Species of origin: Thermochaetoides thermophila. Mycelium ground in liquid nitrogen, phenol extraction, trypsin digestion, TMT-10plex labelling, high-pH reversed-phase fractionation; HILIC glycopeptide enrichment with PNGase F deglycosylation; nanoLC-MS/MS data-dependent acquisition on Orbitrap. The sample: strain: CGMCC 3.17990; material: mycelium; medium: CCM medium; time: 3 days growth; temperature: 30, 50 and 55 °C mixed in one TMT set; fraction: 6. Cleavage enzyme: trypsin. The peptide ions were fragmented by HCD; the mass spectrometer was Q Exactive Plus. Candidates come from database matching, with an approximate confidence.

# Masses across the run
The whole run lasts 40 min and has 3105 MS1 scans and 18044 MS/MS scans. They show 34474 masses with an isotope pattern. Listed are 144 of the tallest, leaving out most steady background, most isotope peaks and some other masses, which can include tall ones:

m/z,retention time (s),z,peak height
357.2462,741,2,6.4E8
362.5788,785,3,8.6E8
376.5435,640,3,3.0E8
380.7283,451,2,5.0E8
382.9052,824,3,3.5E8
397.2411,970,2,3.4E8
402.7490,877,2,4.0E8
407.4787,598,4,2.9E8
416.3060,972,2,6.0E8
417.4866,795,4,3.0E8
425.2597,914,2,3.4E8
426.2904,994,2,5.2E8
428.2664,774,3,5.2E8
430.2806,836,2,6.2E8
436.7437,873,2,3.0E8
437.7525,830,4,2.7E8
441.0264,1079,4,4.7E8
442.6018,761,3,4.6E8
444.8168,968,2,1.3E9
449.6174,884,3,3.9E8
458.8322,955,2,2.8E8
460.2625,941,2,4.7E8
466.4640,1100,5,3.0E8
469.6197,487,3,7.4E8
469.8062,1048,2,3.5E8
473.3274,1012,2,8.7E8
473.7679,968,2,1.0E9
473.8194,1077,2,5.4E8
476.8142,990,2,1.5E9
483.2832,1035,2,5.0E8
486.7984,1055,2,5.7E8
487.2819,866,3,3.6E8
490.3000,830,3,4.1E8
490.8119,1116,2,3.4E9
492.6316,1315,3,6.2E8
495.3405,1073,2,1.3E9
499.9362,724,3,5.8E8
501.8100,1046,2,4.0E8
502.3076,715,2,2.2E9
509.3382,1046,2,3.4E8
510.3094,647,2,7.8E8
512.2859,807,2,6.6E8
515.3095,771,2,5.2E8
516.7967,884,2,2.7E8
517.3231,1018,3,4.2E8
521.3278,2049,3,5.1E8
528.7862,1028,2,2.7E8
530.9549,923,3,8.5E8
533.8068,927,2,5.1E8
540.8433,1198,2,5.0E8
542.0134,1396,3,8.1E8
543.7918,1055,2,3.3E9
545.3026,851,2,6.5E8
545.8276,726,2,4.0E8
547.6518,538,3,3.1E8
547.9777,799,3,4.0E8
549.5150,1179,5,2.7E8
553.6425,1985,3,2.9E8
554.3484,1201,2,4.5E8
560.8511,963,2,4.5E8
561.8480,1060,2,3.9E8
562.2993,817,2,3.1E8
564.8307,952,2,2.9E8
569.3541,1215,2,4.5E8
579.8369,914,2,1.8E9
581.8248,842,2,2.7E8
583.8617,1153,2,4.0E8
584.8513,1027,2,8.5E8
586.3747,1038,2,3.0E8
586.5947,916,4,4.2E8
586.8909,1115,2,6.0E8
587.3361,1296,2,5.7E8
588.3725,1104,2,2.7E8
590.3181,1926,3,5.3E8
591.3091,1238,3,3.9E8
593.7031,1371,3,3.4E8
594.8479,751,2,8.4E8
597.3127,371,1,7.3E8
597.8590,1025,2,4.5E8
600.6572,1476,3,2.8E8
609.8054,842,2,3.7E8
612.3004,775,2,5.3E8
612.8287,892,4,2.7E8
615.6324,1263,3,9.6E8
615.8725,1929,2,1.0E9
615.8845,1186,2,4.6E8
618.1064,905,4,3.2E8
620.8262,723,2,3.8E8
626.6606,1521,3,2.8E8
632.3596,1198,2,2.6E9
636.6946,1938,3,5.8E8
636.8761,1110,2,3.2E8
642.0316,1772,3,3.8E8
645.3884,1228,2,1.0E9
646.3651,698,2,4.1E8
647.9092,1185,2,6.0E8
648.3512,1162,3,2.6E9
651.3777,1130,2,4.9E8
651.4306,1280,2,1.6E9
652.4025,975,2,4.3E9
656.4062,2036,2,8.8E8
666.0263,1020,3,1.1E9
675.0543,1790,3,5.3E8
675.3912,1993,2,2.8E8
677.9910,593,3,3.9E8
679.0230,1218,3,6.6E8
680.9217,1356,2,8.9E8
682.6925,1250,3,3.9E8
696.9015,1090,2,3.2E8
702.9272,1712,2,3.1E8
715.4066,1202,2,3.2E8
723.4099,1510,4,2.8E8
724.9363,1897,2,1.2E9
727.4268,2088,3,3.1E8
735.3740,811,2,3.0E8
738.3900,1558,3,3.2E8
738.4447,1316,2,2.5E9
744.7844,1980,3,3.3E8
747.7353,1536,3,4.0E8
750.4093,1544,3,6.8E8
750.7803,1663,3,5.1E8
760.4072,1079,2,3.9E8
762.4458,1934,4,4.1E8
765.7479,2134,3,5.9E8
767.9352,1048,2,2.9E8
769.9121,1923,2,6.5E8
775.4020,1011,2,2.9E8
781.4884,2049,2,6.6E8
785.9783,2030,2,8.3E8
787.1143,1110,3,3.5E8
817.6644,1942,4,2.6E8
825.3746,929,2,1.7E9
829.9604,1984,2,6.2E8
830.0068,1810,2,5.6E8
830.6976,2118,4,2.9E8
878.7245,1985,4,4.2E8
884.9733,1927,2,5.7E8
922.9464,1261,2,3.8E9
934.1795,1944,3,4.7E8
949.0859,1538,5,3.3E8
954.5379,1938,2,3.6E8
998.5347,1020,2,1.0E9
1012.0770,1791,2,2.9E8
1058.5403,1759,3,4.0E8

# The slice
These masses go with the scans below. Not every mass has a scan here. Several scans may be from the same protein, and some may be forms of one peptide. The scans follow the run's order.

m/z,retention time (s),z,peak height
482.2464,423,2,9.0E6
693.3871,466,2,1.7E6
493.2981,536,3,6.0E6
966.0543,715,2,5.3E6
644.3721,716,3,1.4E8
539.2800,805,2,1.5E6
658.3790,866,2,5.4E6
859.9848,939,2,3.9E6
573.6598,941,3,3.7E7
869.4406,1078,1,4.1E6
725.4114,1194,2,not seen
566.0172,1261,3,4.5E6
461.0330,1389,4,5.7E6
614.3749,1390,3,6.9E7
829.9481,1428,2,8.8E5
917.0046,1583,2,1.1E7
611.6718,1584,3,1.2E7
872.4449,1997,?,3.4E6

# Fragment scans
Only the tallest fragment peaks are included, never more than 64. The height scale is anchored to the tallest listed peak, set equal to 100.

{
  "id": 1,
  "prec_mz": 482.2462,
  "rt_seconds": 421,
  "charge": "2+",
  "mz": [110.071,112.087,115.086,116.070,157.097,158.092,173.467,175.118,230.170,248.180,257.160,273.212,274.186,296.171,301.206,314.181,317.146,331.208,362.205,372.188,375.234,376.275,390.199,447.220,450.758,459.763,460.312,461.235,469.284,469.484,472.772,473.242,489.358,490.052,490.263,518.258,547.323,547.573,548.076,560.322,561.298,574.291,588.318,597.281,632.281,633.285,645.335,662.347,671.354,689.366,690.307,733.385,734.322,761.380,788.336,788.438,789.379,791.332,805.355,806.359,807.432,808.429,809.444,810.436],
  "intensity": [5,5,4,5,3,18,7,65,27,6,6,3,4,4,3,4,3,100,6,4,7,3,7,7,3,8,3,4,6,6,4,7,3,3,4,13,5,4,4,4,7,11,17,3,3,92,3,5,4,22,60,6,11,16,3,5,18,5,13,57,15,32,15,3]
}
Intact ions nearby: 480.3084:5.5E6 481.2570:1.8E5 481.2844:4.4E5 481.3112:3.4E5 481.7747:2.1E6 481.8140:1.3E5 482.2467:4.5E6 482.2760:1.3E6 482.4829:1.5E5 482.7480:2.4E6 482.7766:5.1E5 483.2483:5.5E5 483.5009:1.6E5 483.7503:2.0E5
Ranked matches: {"[TMT6plex]-C[Carbamidomethyl]GADGVR": "99%"}
Protein: Mannan endo-1,4-beta-mannosidase A (CTHT_0000550, G0RYT9, Chaetomium thermophilum)
Peak labels: y1 175.118; y2 274.186; y3 331.208; y6 574.291; b1 390.199; b2 447.220; b3 518.258; b4 633.285; b5 690.307; b6 789.379; y1-NH3 158.092; y2-NH3 257.160; y3-NH3 314.181; a1 362.205; a3 490.263; a6 761.380; parent-H2O^2 473.242; internal GV 157.097; imm(R-NH3) 112.087; tag ion 230.170

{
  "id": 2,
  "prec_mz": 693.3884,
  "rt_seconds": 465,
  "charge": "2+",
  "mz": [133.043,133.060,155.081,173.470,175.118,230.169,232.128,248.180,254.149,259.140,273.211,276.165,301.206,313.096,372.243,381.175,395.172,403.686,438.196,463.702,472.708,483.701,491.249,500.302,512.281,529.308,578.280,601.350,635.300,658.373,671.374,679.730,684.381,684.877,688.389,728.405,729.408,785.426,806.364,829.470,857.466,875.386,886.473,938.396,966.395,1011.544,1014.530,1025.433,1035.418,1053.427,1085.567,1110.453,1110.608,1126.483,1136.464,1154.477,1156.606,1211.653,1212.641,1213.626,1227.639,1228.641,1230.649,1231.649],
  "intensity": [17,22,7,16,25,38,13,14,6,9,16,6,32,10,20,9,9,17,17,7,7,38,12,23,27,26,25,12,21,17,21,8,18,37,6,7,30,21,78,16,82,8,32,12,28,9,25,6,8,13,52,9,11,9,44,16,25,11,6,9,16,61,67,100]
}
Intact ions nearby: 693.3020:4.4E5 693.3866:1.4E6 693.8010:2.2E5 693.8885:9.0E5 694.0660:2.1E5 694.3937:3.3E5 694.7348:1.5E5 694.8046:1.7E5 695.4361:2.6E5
Ranked matches: {"[TMT6plex]-AAQTGAQPGVTR": "99%"}
Protein: Mitochondrial GTPase 1-like protein (CTHT_0013380, G0S1F2, Chaetomium thermophilum)
Peak labels: y1 175.118; y2 276.165; y5 529.308; y7 728.405; y8 785.426; y9 886.473; y10 1014.530; y11 1085.567; b1 301.206; b2 372.243; b3 500.302; b4 601.350; b5 658.373; b6 729.408; b7 857.466; b9 1011.544; b10 1110.608; b11 1211.653; y2-NH3 259.140; y5-NH3 512.281; a1 273.211; a7 829.470; parent-H2O^2 684.381; parent-NH3^2 684.877; internal PGV 254.149; tag ion 230.169

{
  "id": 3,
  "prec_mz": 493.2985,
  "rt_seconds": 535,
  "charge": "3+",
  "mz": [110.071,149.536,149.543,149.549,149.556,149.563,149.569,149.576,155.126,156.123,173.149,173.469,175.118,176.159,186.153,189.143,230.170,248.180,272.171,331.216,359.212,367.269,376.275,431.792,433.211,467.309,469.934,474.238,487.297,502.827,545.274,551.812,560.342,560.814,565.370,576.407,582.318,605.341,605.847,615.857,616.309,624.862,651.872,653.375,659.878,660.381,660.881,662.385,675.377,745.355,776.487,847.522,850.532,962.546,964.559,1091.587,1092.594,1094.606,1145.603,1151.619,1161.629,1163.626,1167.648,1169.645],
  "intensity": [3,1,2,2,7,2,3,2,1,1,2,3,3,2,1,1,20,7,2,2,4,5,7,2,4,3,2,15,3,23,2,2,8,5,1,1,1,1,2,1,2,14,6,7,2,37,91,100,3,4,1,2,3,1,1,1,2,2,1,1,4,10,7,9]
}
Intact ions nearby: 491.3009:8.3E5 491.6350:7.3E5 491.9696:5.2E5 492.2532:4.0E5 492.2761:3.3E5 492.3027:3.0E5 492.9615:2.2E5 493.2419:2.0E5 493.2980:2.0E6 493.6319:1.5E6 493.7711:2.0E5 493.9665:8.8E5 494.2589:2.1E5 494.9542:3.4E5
Ranked matches: {"[TMT6plex]-EDAAEK[TMT6plex]K[TMT6plex]": "99%"}
Protein: threonine--tRNA ligase (CTHT_0048800, G0SB41, Chaetomium thermophilum)
Peak labels: y1 376.275; y2^2 367.269; y3^2 431.792; y4^2 467.309; y5^2 502.827; y6^2 560.342; b1 359.212; b2 474.238; b3 545.274; b4 616.309; b5 745.355; b6^2 551.812; a1 331.216; parent-H2O^3 487.297; tag ion 230.170

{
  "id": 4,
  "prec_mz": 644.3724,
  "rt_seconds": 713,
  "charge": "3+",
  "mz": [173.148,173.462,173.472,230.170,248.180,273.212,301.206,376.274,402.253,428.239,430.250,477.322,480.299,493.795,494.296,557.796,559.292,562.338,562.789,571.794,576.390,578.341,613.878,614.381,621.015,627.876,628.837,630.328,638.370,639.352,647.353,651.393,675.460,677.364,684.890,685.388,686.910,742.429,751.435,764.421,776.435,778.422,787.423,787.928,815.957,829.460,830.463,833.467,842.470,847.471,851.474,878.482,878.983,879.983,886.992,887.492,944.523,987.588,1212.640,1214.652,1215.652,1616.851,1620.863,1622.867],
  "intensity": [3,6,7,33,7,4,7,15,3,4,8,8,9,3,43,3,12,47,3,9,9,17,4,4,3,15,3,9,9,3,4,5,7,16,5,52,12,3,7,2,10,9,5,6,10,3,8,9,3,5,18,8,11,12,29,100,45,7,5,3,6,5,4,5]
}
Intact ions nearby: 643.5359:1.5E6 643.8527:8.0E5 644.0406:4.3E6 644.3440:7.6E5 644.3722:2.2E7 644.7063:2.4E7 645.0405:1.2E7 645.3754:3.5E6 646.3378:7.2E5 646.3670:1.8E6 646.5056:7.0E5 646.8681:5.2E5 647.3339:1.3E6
Ranked matches: {"[TMT6plex]-AEEAK[TMT6plex]PAVDGEK[TMT6plex]": "99%"}
Protein: threonine--tRNA ligase (CTHT_0048800, G0SB41, Chaetomium thermophilum)
Peak labels: y1 376.274; y3 562.338; y4 677.364; y5 776.435; y6 847.471; y7 944.523; y8^2 651.393; y9^2 686.910; y10^2 751.435; y11^2 815.957; b1 301.206; b2 430.250; b3 559.292; b4 630.328; b5 987.588; b5^2 494.296; b7^2 578.341; b8^2 627.876; b9^2 685.388; b11^2 778.422; y6-H2O 829.460; y10-H2O^2 742.429; a1 273.212; a2 402.253; parent-H2O^3 638.370; tag ion 230.170

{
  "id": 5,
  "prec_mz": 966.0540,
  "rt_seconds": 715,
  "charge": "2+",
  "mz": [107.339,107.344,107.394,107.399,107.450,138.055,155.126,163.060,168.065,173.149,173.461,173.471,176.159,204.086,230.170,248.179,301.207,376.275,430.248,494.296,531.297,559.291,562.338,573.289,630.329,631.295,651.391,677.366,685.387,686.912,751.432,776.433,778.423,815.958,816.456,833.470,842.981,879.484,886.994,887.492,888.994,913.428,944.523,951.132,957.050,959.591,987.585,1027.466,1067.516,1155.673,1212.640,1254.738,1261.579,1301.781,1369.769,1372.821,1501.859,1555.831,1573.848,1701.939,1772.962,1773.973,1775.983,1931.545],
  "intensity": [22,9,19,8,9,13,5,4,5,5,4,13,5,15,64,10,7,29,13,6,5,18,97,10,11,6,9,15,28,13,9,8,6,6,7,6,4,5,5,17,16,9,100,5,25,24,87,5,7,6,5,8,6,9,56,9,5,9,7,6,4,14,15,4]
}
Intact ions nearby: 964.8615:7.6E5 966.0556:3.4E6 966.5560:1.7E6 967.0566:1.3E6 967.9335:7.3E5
The same neutral mass as scan 4, at another charge and at about the same time. Recurring here: scan 4's y3, y4, y5, y7, y8^2, y9^2, y10^2 and y11^2.
Ranked matches: {"[TMT6plex]-AEEAK[TMT6plex]PAVDGEK[TMT6plex]": "99%"}
Protein: threonine--tRNA ligase (CTHT_0048800, G0SB41, Chaetomium thermophilum)
Peak labels: y1 376.275; y3 562.338; y4 677.366; y5 776.433; y7 944.523; y8 1301.781; y8^2 651.391; y9 1372.821; y9^2 686.912; y10 1501.859; y10^2 751.432; y11^2 815.958; b1 301.207; b2 430.248; b3 559.291; b4 630.329; b5 987.585; b7 1155.673; b8 1254.738; b9 1369.769; b9^2 685.387; b11 1555.831; b11^2 778.423; a3 531.297; a5 959.591; parent-H2O^2 957.050; tag ion 230.170; y11^2+i 816.456

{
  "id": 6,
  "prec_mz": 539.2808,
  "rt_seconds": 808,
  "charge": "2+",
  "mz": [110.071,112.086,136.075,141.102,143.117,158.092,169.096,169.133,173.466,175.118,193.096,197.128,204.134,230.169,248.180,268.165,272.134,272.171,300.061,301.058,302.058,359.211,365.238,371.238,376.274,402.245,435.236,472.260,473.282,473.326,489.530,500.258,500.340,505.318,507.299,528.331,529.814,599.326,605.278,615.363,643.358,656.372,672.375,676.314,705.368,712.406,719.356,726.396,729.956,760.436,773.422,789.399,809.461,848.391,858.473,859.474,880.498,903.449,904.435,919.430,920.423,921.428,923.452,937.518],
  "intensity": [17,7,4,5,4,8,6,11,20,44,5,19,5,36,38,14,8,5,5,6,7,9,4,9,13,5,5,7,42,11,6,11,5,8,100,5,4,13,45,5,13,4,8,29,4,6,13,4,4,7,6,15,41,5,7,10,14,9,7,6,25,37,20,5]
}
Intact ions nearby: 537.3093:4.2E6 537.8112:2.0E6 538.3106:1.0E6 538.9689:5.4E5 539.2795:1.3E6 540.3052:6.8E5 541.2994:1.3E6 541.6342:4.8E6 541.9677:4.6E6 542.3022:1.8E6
Ranked matches: {"[TMT6plex]-EMN[Deamidated]ALNR": "98%"}
Protein: Mannan endo-1,4-beta-mannosidase A (CTHT_0000550, G0RYT9, Chaetomium thermophilum)
Peak labels: y1 175.118; y3 402.245; y4 473.282; b1 359.211; b3 605.278; b4 676.314; b5 789.399; b6 903.449; y1-NH3 158.092; y2-NH3 272.134; imm(R-NH3) 112.086; tag ion 230.169

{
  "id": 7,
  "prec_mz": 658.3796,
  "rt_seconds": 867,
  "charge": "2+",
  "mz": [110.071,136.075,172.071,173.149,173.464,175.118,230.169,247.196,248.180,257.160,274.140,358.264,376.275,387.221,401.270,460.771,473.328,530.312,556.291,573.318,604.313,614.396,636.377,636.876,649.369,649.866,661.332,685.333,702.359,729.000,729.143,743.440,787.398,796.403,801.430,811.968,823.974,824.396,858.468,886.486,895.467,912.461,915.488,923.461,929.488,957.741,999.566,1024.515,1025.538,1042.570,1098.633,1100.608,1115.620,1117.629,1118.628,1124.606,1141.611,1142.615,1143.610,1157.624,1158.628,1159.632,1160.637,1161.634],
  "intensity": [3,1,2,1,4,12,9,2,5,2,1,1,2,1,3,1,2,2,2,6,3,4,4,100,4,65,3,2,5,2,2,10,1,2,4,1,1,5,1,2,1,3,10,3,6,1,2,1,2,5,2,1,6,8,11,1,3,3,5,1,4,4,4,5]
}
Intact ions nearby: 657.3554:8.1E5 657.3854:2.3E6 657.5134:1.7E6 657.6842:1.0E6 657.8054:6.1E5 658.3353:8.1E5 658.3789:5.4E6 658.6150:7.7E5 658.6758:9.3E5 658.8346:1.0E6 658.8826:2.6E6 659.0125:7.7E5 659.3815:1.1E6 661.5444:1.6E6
Ranked matches: not identified

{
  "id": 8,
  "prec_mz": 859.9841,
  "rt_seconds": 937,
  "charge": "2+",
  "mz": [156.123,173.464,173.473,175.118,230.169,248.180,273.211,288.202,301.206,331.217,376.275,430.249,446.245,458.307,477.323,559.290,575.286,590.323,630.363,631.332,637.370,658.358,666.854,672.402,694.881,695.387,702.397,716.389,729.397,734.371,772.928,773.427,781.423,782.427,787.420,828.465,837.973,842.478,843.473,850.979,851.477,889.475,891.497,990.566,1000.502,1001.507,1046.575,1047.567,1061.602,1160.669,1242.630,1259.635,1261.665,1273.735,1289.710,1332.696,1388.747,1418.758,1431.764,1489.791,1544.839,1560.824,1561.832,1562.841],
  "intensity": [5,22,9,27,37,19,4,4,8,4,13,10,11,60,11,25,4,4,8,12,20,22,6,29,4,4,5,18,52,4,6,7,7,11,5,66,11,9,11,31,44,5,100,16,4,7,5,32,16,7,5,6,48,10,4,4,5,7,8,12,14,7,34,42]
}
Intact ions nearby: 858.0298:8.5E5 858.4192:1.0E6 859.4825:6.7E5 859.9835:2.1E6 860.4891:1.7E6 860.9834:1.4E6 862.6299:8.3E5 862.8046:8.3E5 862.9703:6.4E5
Ranked matches: {"[TMT6plex]-TDEK[TMT6plex]DVDAVIR": "99%"}
Protein: Putative dihydroorotate protein (CTHT_0037330, G0S7X5, Chaetomium thermophilum)
Peak labels: y1 175.118; y2 288.202; y4 458.307; y6 672.402; y7 787.420; y9 1273.735; y9^2 637.370; y10 1388.747; y10^2 694.881; b1 331.217; b2 446.245; b3 575.286; b5 1047.567; b7 1261.665; b7^2 631.332; b8 1332.696; b8^2 666.854; b9 1431.764; b9^2 716.389; b10 1544.839; b10^2 772.928; parent-H2O^2 850.979; parent-NH3^2 851.477; tag ion 230.169; y10^2+i 695.387; b10^2+i 773.427

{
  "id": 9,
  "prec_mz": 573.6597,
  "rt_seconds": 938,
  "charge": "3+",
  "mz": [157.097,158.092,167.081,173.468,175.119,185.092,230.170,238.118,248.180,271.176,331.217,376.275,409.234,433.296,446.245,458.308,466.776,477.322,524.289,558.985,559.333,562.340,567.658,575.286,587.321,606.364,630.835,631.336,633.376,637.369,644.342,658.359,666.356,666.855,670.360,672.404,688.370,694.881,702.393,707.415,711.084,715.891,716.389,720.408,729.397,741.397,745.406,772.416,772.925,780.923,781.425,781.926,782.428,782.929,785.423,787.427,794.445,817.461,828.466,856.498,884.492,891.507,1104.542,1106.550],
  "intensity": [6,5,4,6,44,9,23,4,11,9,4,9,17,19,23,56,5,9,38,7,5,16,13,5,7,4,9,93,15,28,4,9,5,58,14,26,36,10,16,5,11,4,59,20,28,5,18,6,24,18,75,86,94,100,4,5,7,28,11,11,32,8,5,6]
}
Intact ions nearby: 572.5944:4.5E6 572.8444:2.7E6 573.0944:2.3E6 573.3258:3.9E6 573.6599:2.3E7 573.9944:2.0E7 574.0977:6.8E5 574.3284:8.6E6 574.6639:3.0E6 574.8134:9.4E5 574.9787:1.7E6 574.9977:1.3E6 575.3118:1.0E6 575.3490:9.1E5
The same neutral mass as scan 8, at another charge and at about the same time. Recurring here: that scan's b9^2, b10^2, y1, y4, y6, y7, y9^2 and y10^2.
Ranked matches: {"[TMT6plex]-TDEK[TMT6plex]DVDAVIR": "99%"}
Protein: Putative dihydroorotate protein (CTHT_0037330, G0S7X5, Chaetomium thermophilum)
Peak labels: y1 175.119; y4 458.308; y6 672.404; y7 787.427; y9^2 637.369; y10^2 694.881; b1 331.217; b2 446.245; b3 575.286; b4^2 466.776; b5^2 524.289; b7^2 631.336; b8^2 666.855; b9^2 716.389; b10^2 772.925; y1-NH3 158.092; y2-NH3 271.176; parent-H2O^3 567.658; tag ion 230.170

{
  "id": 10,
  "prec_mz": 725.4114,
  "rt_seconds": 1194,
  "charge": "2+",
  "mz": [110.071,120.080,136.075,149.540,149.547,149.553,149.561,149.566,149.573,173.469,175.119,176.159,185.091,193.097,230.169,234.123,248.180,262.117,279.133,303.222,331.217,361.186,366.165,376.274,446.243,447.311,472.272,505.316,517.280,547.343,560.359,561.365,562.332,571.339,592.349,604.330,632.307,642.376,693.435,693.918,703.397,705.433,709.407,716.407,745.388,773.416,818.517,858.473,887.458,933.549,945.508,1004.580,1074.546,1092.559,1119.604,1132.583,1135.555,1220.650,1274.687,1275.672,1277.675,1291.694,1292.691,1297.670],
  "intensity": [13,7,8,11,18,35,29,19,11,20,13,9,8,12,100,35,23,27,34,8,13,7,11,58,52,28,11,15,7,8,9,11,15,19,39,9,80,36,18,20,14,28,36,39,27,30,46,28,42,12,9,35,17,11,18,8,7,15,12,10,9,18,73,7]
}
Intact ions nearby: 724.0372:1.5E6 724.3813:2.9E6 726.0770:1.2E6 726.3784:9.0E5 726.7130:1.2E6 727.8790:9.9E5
Ranked matches: {"[TMT6plex]-TDADILSEK[TMT6plex]": "99%"}
Protein: uridine/cytidine kinase (CTHT_0039360, G0S493, Chaetomium thermophilum)
Peak labels: y1 376.274; y2 505.316; y3 592.349; y4 705.433; y5 818.517; y6 933.549; y7 1004.580; y8 1119.604; b1 331.217; b2 446.243; b3 517.280; b4 632.307; b5 745.388; b6 858.473; b7 945.508; b8 1074.546; a1 303.222; parent-H2O^2 716.407; tag ion 230.169

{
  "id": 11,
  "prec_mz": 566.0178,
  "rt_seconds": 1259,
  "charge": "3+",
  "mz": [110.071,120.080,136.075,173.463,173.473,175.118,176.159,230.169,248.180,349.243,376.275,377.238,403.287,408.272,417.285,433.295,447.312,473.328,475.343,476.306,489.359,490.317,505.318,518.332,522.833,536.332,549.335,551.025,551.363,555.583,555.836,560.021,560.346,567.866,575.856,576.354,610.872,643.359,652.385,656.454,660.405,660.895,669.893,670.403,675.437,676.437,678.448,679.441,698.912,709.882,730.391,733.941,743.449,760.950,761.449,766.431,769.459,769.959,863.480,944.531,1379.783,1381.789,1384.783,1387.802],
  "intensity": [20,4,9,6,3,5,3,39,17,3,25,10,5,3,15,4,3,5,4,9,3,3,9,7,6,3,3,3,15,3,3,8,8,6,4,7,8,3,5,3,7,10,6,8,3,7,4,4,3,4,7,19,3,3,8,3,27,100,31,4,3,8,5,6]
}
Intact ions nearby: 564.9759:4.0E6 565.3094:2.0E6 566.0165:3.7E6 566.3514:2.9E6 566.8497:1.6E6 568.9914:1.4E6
Ranked matches: {"[TMT6plex]-FVK[TMT6plex]PNFEK[TMT6plex]": "99%"}
Protein: uridine/cytidine kinase (CTHT_0039360, G0S493, Chaetomium thermophilum)
Peak labels: y1 376.275; y2 505.318; y3 652.385; y4 766.431; y5 863.480; y6^2 610.872; y7^2 660.405; b1 377.238; b2 476.306; b3^2 417.285; b5^2 522.833; a1 349.243; parent-NH3^3 560.346; imm(F) 120.080; tag ion 230.169

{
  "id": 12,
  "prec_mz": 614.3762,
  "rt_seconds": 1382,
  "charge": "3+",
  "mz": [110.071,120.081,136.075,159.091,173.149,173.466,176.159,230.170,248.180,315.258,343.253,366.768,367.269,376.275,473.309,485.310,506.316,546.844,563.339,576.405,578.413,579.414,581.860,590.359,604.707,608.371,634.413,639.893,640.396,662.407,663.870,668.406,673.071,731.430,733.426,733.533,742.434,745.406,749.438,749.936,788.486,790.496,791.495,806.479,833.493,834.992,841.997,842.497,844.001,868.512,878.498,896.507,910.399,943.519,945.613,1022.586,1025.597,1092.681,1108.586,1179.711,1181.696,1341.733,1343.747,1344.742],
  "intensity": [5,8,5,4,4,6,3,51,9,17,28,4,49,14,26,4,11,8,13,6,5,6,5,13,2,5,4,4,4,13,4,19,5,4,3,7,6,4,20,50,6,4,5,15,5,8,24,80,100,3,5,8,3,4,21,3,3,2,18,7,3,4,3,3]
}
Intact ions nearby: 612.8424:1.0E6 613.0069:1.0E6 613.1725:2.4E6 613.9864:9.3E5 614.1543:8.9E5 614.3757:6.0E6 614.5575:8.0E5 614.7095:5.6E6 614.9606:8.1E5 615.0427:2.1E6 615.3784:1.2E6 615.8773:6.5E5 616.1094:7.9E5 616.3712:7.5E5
Ranked matches: {"[TMT6plex]-IYGVSFPDK[TMT6plex]K[TMT6plex]": "99%"}
Protein: threonine--tRNA ligase (CTHT_0048800, G0SB41, Chaetomium thermophilum)
Peak labels: y1 376.275; y2 733.533; y2^2 367.269; y4 945.613; y4^2 473.309; y5 1092.681; y5^2 546.844; y6 1179.711; y6^2 590.359; y7^2 639.893; y8^2 668.406; y9^2 749.936; b1 343.253; b2 506.316; b3 563.339; b4 662.407; b5 749.438; b6 896.507; b8 1108.586; b9^2 733.426; b5-H2O 731.430; b6-H2O 878.498; a1 315.258; a4 634.413; a6 868.512; parent-H2O^3 608.371; imm(F) 120.081; imm(Y) 136.075; tag ion 230.170; y7^2+i 640.396

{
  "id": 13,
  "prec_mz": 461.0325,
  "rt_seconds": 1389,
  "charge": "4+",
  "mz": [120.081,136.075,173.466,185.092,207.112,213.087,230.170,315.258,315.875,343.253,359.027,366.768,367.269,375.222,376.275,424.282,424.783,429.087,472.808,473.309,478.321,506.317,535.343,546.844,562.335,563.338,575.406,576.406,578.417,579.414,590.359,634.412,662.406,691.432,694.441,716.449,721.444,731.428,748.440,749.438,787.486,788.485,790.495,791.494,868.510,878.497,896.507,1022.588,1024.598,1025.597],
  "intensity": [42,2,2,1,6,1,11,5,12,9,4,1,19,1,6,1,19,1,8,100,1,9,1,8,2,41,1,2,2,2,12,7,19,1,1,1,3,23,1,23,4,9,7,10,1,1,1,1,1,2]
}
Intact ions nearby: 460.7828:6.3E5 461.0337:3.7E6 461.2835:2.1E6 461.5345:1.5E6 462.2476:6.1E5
The same neutral mass as scan 12, at another charge and at about the same time. Recurring here: scan 12's b4, b5, b6, y1, y2^2, y4^2, y5^2 and y6^2.
Ranked matches: {"[TMT6plex]-IYGVSFPDK[TMT6plex]K[TMT6plex]": "99%"}
Protein: threonine--tRNA ligase (CTHT_0048800, G0SB41, Chaetomium thermophilum)
Peak labels: y1 376.275; y2^2 367.269; y3^2 424.783; y4^2 473.309; y4^3 315.875; y5^2 546.844; y6^2 590.359; b1 343.253; b2 506.317; b3 563.338; b4 662.406; b5 749.438; b6 896.507; b5-H2O 731.428; b6-H2O 878.497; a1 315.258; a2 478.321; a3 535.343; a4 634.412; a5 721.444; a6 868.510; internal PD-CO 185.092; internal PD 213.087; imm(F) 120.081; imm(Y) 136.075; tag ion 230.170

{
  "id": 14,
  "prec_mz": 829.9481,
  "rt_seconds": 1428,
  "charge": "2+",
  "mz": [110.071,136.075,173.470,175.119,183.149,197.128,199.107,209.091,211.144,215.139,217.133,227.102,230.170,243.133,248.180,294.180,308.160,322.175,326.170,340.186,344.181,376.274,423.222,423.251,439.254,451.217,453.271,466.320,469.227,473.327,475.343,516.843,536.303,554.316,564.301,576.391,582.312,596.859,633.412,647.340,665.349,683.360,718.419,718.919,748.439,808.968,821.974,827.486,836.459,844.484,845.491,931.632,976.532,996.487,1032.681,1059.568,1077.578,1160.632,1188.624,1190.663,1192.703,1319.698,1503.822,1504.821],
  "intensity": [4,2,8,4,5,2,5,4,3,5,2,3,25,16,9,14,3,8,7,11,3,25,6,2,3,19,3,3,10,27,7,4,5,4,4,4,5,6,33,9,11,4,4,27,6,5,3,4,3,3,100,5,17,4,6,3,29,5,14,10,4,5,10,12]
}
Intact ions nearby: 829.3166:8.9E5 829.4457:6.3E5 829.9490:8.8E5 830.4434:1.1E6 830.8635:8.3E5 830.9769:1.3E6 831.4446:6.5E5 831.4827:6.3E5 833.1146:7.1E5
Ranked matches: {"EPIEITMPDGTVK[TMT6plex]": "99%"}
Protein: threonine--tRNA ligase (CTHT_0048800, G0SB41, Chaetomium thermophilum)
Peak labels: y1 376.274; y2 475.343; y3 576.391; y4 633.412; y5 748.439; y6 845.491; y6^2 423.251; y7 976.532; y8 1077.578; y9 1190.663; y10 1319.698; b2 227.102; b3 340.186; b4 469.227; b5 582.312; b6 683.360; y6-H2O 827.486; y8-H2O 1059.568; b2-H2O 209.091; b3-H2O 322.175; b4-H2O 451.217; b5-H2O 564.301; b6-H2O 665.349; a2 199.107; a5 554.316; internal PI-CO 183.149; internal IT-H2O 197.128; internal PI 211.144; internal IT 215.139; internal IE 243.133; internal EIT-H2O 326.170; internal EIT 344.181; internal PIEI 453.271; tag ion 230.170

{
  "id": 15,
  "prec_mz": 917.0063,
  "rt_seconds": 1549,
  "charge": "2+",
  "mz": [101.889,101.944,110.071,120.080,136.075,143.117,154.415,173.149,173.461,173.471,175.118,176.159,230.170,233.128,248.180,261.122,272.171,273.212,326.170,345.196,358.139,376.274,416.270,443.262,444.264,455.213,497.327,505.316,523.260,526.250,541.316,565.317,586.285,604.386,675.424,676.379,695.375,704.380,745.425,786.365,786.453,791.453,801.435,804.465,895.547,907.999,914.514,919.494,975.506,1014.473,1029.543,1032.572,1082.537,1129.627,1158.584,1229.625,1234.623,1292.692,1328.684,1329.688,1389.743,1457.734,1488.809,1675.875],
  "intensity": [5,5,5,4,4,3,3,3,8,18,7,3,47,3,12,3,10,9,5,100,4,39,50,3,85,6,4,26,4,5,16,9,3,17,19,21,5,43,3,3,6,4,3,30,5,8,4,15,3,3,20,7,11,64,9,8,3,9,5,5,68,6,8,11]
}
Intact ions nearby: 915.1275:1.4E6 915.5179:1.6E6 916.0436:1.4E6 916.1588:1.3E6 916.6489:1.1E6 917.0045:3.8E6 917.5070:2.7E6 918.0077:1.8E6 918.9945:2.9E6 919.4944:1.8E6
Ranked matches: {"[TMT6plex]-DVPYPLDEAVEK[TMT6plex]": "99%"}
Protein: threonine--tRNA ligase (CTHT_0048800, G0SB41, Chaetomium thermophilum)
Peak labels: y1 376.274; y2 505.316; y3 604.386; y4 675.424; y5 804.465; y6 919.494; y7 1032.572; y8 1129.627; y8^2 565.317; y9 1292.692; y10 1389.743; y10^2 695.375; y11 1488.809; b1 345.196; b2 444.264; b3 541.316; b4 704.380; b5 801.435; b6 914.514; b7 1029.543; b8 1158.584; b9 1229.625; b10 1328.684; b11 1457.734; y5-H2O 786.453; a2 416.270; parent-H2O^2 907.999; internal PY-CO 233.128; internal PY 261.122; internal PLD 326.170; internal PLDE 455.213; internal PLDEA 526.250; internal PYPLD 586.285; imm(Y) 136.075; tag ion 230.170; b10+i 1329.688

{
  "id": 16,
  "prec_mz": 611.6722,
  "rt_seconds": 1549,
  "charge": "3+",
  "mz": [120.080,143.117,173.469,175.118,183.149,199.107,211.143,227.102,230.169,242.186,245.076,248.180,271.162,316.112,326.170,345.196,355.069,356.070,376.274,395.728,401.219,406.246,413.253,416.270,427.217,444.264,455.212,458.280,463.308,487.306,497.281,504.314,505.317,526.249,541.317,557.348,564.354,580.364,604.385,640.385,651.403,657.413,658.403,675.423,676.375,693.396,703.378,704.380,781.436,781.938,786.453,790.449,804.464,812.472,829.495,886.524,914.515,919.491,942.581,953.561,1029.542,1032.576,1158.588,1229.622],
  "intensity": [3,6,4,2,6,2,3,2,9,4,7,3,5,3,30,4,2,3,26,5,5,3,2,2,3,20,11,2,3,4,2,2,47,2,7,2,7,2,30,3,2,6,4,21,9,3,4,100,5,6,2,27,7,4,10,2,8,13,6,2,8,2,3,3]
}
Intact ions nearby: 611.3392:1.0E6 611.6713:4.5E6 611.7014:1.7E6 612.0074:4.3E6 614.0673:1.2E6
The same neutral mass as scan 15, at another charge and at about the same time. The peaks in common include that scan's b9, y1, y2, y3, y4, y5, y6 and y7.
Ranked matches: {"[TMT6plex]-DVPYPLDEAVEK[TMT6plex]": "99%"}
Protein: threonine--tRNA ligase (CTHT_0048800, G0SB41, Chaetomium thermophilum)
Peak labels: y1 376.274; y2 505.317; y3 604.385; y4 675.423; y5 804.464; y6 919.491; y7 1032.576; b1 345.196; b2 444.264; b3 541.317; b4 704.380; b6 914.515; b7 1029.542; b8 1158.588; b9 1229.622; y2-H2O 487.306; y4-H2O 657.413; y5-H2O 786.453; a2 416.270; a6 886.524; internal PL-CO 183.149; internal PL 211.143; internal DE 245.076; internal DEA 316.112; internal PLD 326.170; internal PLDE 455.212; internal PLDEA 526.249; tag ion 230.169

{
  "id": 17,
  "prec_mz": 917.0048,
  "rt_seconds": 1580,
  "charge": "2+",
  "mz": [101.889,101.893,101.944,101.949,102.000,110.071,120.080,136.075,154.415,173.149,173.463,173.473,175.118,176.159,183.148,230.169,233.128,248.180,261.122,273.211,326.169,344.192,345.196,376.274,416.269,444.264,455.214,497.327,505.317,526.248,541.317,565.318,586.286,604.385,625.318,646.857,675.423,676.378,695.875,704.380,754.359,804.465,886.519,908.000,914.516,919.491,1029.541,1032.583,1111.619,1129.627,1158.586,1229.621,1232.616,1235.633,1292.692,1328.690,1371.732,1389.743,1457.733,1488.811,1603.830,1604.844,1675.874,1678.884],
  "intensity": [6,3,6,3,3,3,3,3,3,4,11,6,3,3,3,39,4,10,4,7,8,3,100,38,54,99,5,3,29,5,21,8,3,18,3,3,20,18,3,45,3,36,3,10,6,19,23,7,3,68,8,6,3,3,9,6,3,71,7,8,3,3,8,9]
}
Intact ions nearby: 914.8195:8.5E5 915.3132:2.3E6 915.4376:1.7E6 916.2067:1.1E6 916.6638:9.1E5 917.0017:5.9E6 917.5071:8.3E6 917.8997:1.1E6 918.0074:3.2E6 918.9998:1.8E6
Same neutral mass as scan 16, in a different charge state. Recurring here: that scan's b9, y1, y2, y3, y4, y5, y6 and y7.
Ranked matches: {"[TMT6plex]-DVPYPLDEAVEK[TMT6plex]": "99%"}
Protein: threonine--tRNA ligase (CTHT_0048800, G0SB41, Chaetomium thermophilum)
Peak labels: y1 376.274; y2 505.317; y3 604.385; y4 675.423; y5 804.465; y6 919.491; y7 1032.583; y8 1129.627; y8^2 565.318; y9 1292.692; y10 1389.743; y11 1488.811; b1 345.196; b2 444.264; b3 541.317; b4 704.380; b6 914.516; b7 1029.541; b8 1158.586; b9 1229.621; b10 1328.690; b11 1457.733; y8-H2O 1111.619; y10-H2O 1371.732; a2 416.269; a6 886.519; parent-H2O^2 908.000; internal PY-CO 233.128; internal PY 261.122; internal PLD 326.169; internal PLDE 455.214; internal PLDEA 526.248; internal PYPLD 586.286; internal PLDEAV 625.318; imm(Y) 136.075; tag ion 230.169

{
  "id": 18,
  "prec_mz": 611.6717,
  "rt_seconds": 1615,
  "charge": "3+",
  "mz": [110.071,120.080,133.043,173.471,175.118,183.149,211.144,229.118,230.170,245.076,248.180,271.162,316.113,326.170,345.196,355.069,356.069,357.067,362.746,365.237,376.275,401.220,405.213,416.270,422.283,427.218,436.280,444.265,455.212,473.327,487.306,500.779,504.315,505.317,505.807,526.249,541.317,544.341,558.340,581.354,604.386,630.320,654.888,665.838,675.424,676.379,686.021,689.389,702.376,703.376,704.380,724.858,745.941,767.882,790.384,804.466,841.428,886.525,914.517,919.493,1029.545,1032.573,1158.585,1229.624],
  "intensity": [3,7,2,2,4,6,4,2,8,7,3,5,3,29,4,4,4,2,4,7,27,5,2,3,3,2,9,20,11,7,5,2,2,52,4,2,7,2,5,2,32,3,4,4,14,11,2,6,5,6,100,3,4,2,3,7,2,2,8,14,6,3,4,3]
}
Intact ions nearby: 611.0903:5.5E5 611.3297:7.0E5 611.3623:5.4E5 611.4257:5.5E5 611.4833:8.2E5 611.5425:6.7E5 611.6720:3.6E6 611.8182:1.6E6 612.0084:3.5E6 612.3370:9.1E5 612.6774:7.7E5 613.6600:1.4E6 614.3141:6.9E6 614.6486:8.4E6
Same precursor as scan 16. The peaks in common include that scan's b9, y1, y2, y3, y4, y5, y6 and y7.
Ranked matches: {"[TMT6plex]-DVPYPLDEAVEK[TMT6plex]": "99%"}
Protein: threonine--tRNA ligase (CTHT_0048800, G0SB41, Chaetomium thermophilum)
Peak labels: y1 376.275; y2 505.317; y3 604.386; y4 675.424; y5 804.466; y6 919.493; y7 1032.573; b1 345.196; b2 444.265; b3 541.317; b4 704.380; b6 914.517; b7 1029.545; b8 1158.585; b9 1229.624; y2-H2O 487.306; a2 416.270; a6 886.525; internal PL-CO 183.149; internal PL 211.144; internal LD 229.118; internal DE 245.076; internal DEA 316.113; internal PLD 326.170; internal PLDE 455.212; internal PLDEA 526.249; tag ion 230.170

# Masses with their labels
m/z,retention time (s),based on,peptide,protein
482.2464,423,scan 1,[TMT6plex]-C[Carbamidomethyl]GADGVR,"Mannan endo-1,4-beta-mannosidase A (G0RYT9)"
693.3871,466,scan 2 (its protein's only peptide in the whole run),[TMT6plex]-AAQTGAQPGVTR,Mitochondrial GTPase 1-like protein (G0S1F2) (rests on one peptide)
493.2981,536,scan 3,[TMT6plex]-EDAAEK[TMT6plex]K[TMT6plex],threonine--tRNA ligase (G0SB41)
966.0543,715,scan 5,[TMT6plex]-AEEAK[TMT6plex]PAVDGEK[TMT6plex],threonine--tRNA ligase (G0SB41)
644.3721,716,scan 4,[TMT6plex]-AEEAK[TMT6plex]PAVDGEK[TMT6plex],threonine--tRNA ligase (G0SB41)
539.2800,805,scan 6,[TMT6plex]-EMN[Deamidated]ALNR,"Mannan endo-1,4-beta-mannosidase A (G0RYT9)"
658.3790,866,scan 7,unlabelled,-
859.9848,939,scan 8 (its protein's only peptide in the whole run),[TMT6plex]-TDEK[TMT6plex]DVDAVIR,Putative dihydroorotate protein (G0S7X5) (rests on one peptide)
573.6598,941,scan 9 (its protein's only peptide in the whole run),[TMT6plex]-TDEK[TMT6plex]DVDAVIR,Putative dihydroorotate protein (G0S7X5) (rests on one peptide)
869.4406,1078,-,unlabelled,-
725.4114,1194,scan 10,[TMT6plex]-TDADILSEK[TMT6plex],uridine/cytidine kinase (G0S493)
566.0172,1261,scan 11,[TMT6plex]-FVK[TMT6plex]PNFEK[TMT6plex],uridine/cytidine kinase (G0S493)
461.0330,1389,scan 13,[TMT6plex]-IYGVSFPDK[TMT6plex]K[TMT6plex],threonine--tRNA ligase (G0SB41)
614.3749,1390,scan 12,[TMT6plex]-IYGVSFPDK[TMT6plex]K[TMT6plex],threonine--tRNA ligase (G0SB41)
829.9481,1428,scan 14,EPIEITMPDGTVK[TMT6plex],threonine--tRNA ligase (G0SB41)
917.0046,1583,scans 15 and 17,[TMT6plex]-DVPYPLDEAVEK[TMT6plex],threonine--tRNA ligase (G0SB41)
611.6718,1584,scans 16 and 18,[TMT6plex]-DVPYPLDEAVEK[TMT6plex],threonine--tRNA ligase (G0SB41)
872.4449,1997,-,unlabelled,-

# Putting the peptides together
- Scans 1 and 6: 2 peptides of Mannan endo-1,4-beta-mannosidase A (CTHT_0000550, G0RYT9, Chaetomium thermophilum). These scans cover residues 212-218 and 405-411 of its 413 residues.
- Scans 3, 4, 5, 12, 13, 14, 15, 16, 17 and 18: 5 peptides of threonine--tRNA ligase (CTHT_0048800, G0SB41, Chaetomium thermophilum). These scans cover residues 70-82, 289-298, 595-606, 608-614 and 747-758 of its 788 residues.
- Scans 10 and 11: 2 peptides of uridine/cytidine kinase (CTHT_0039360, G0S493, Chaetomium thermophilum). These scans cover residues 30-38 and 197-204 of its 460 residues.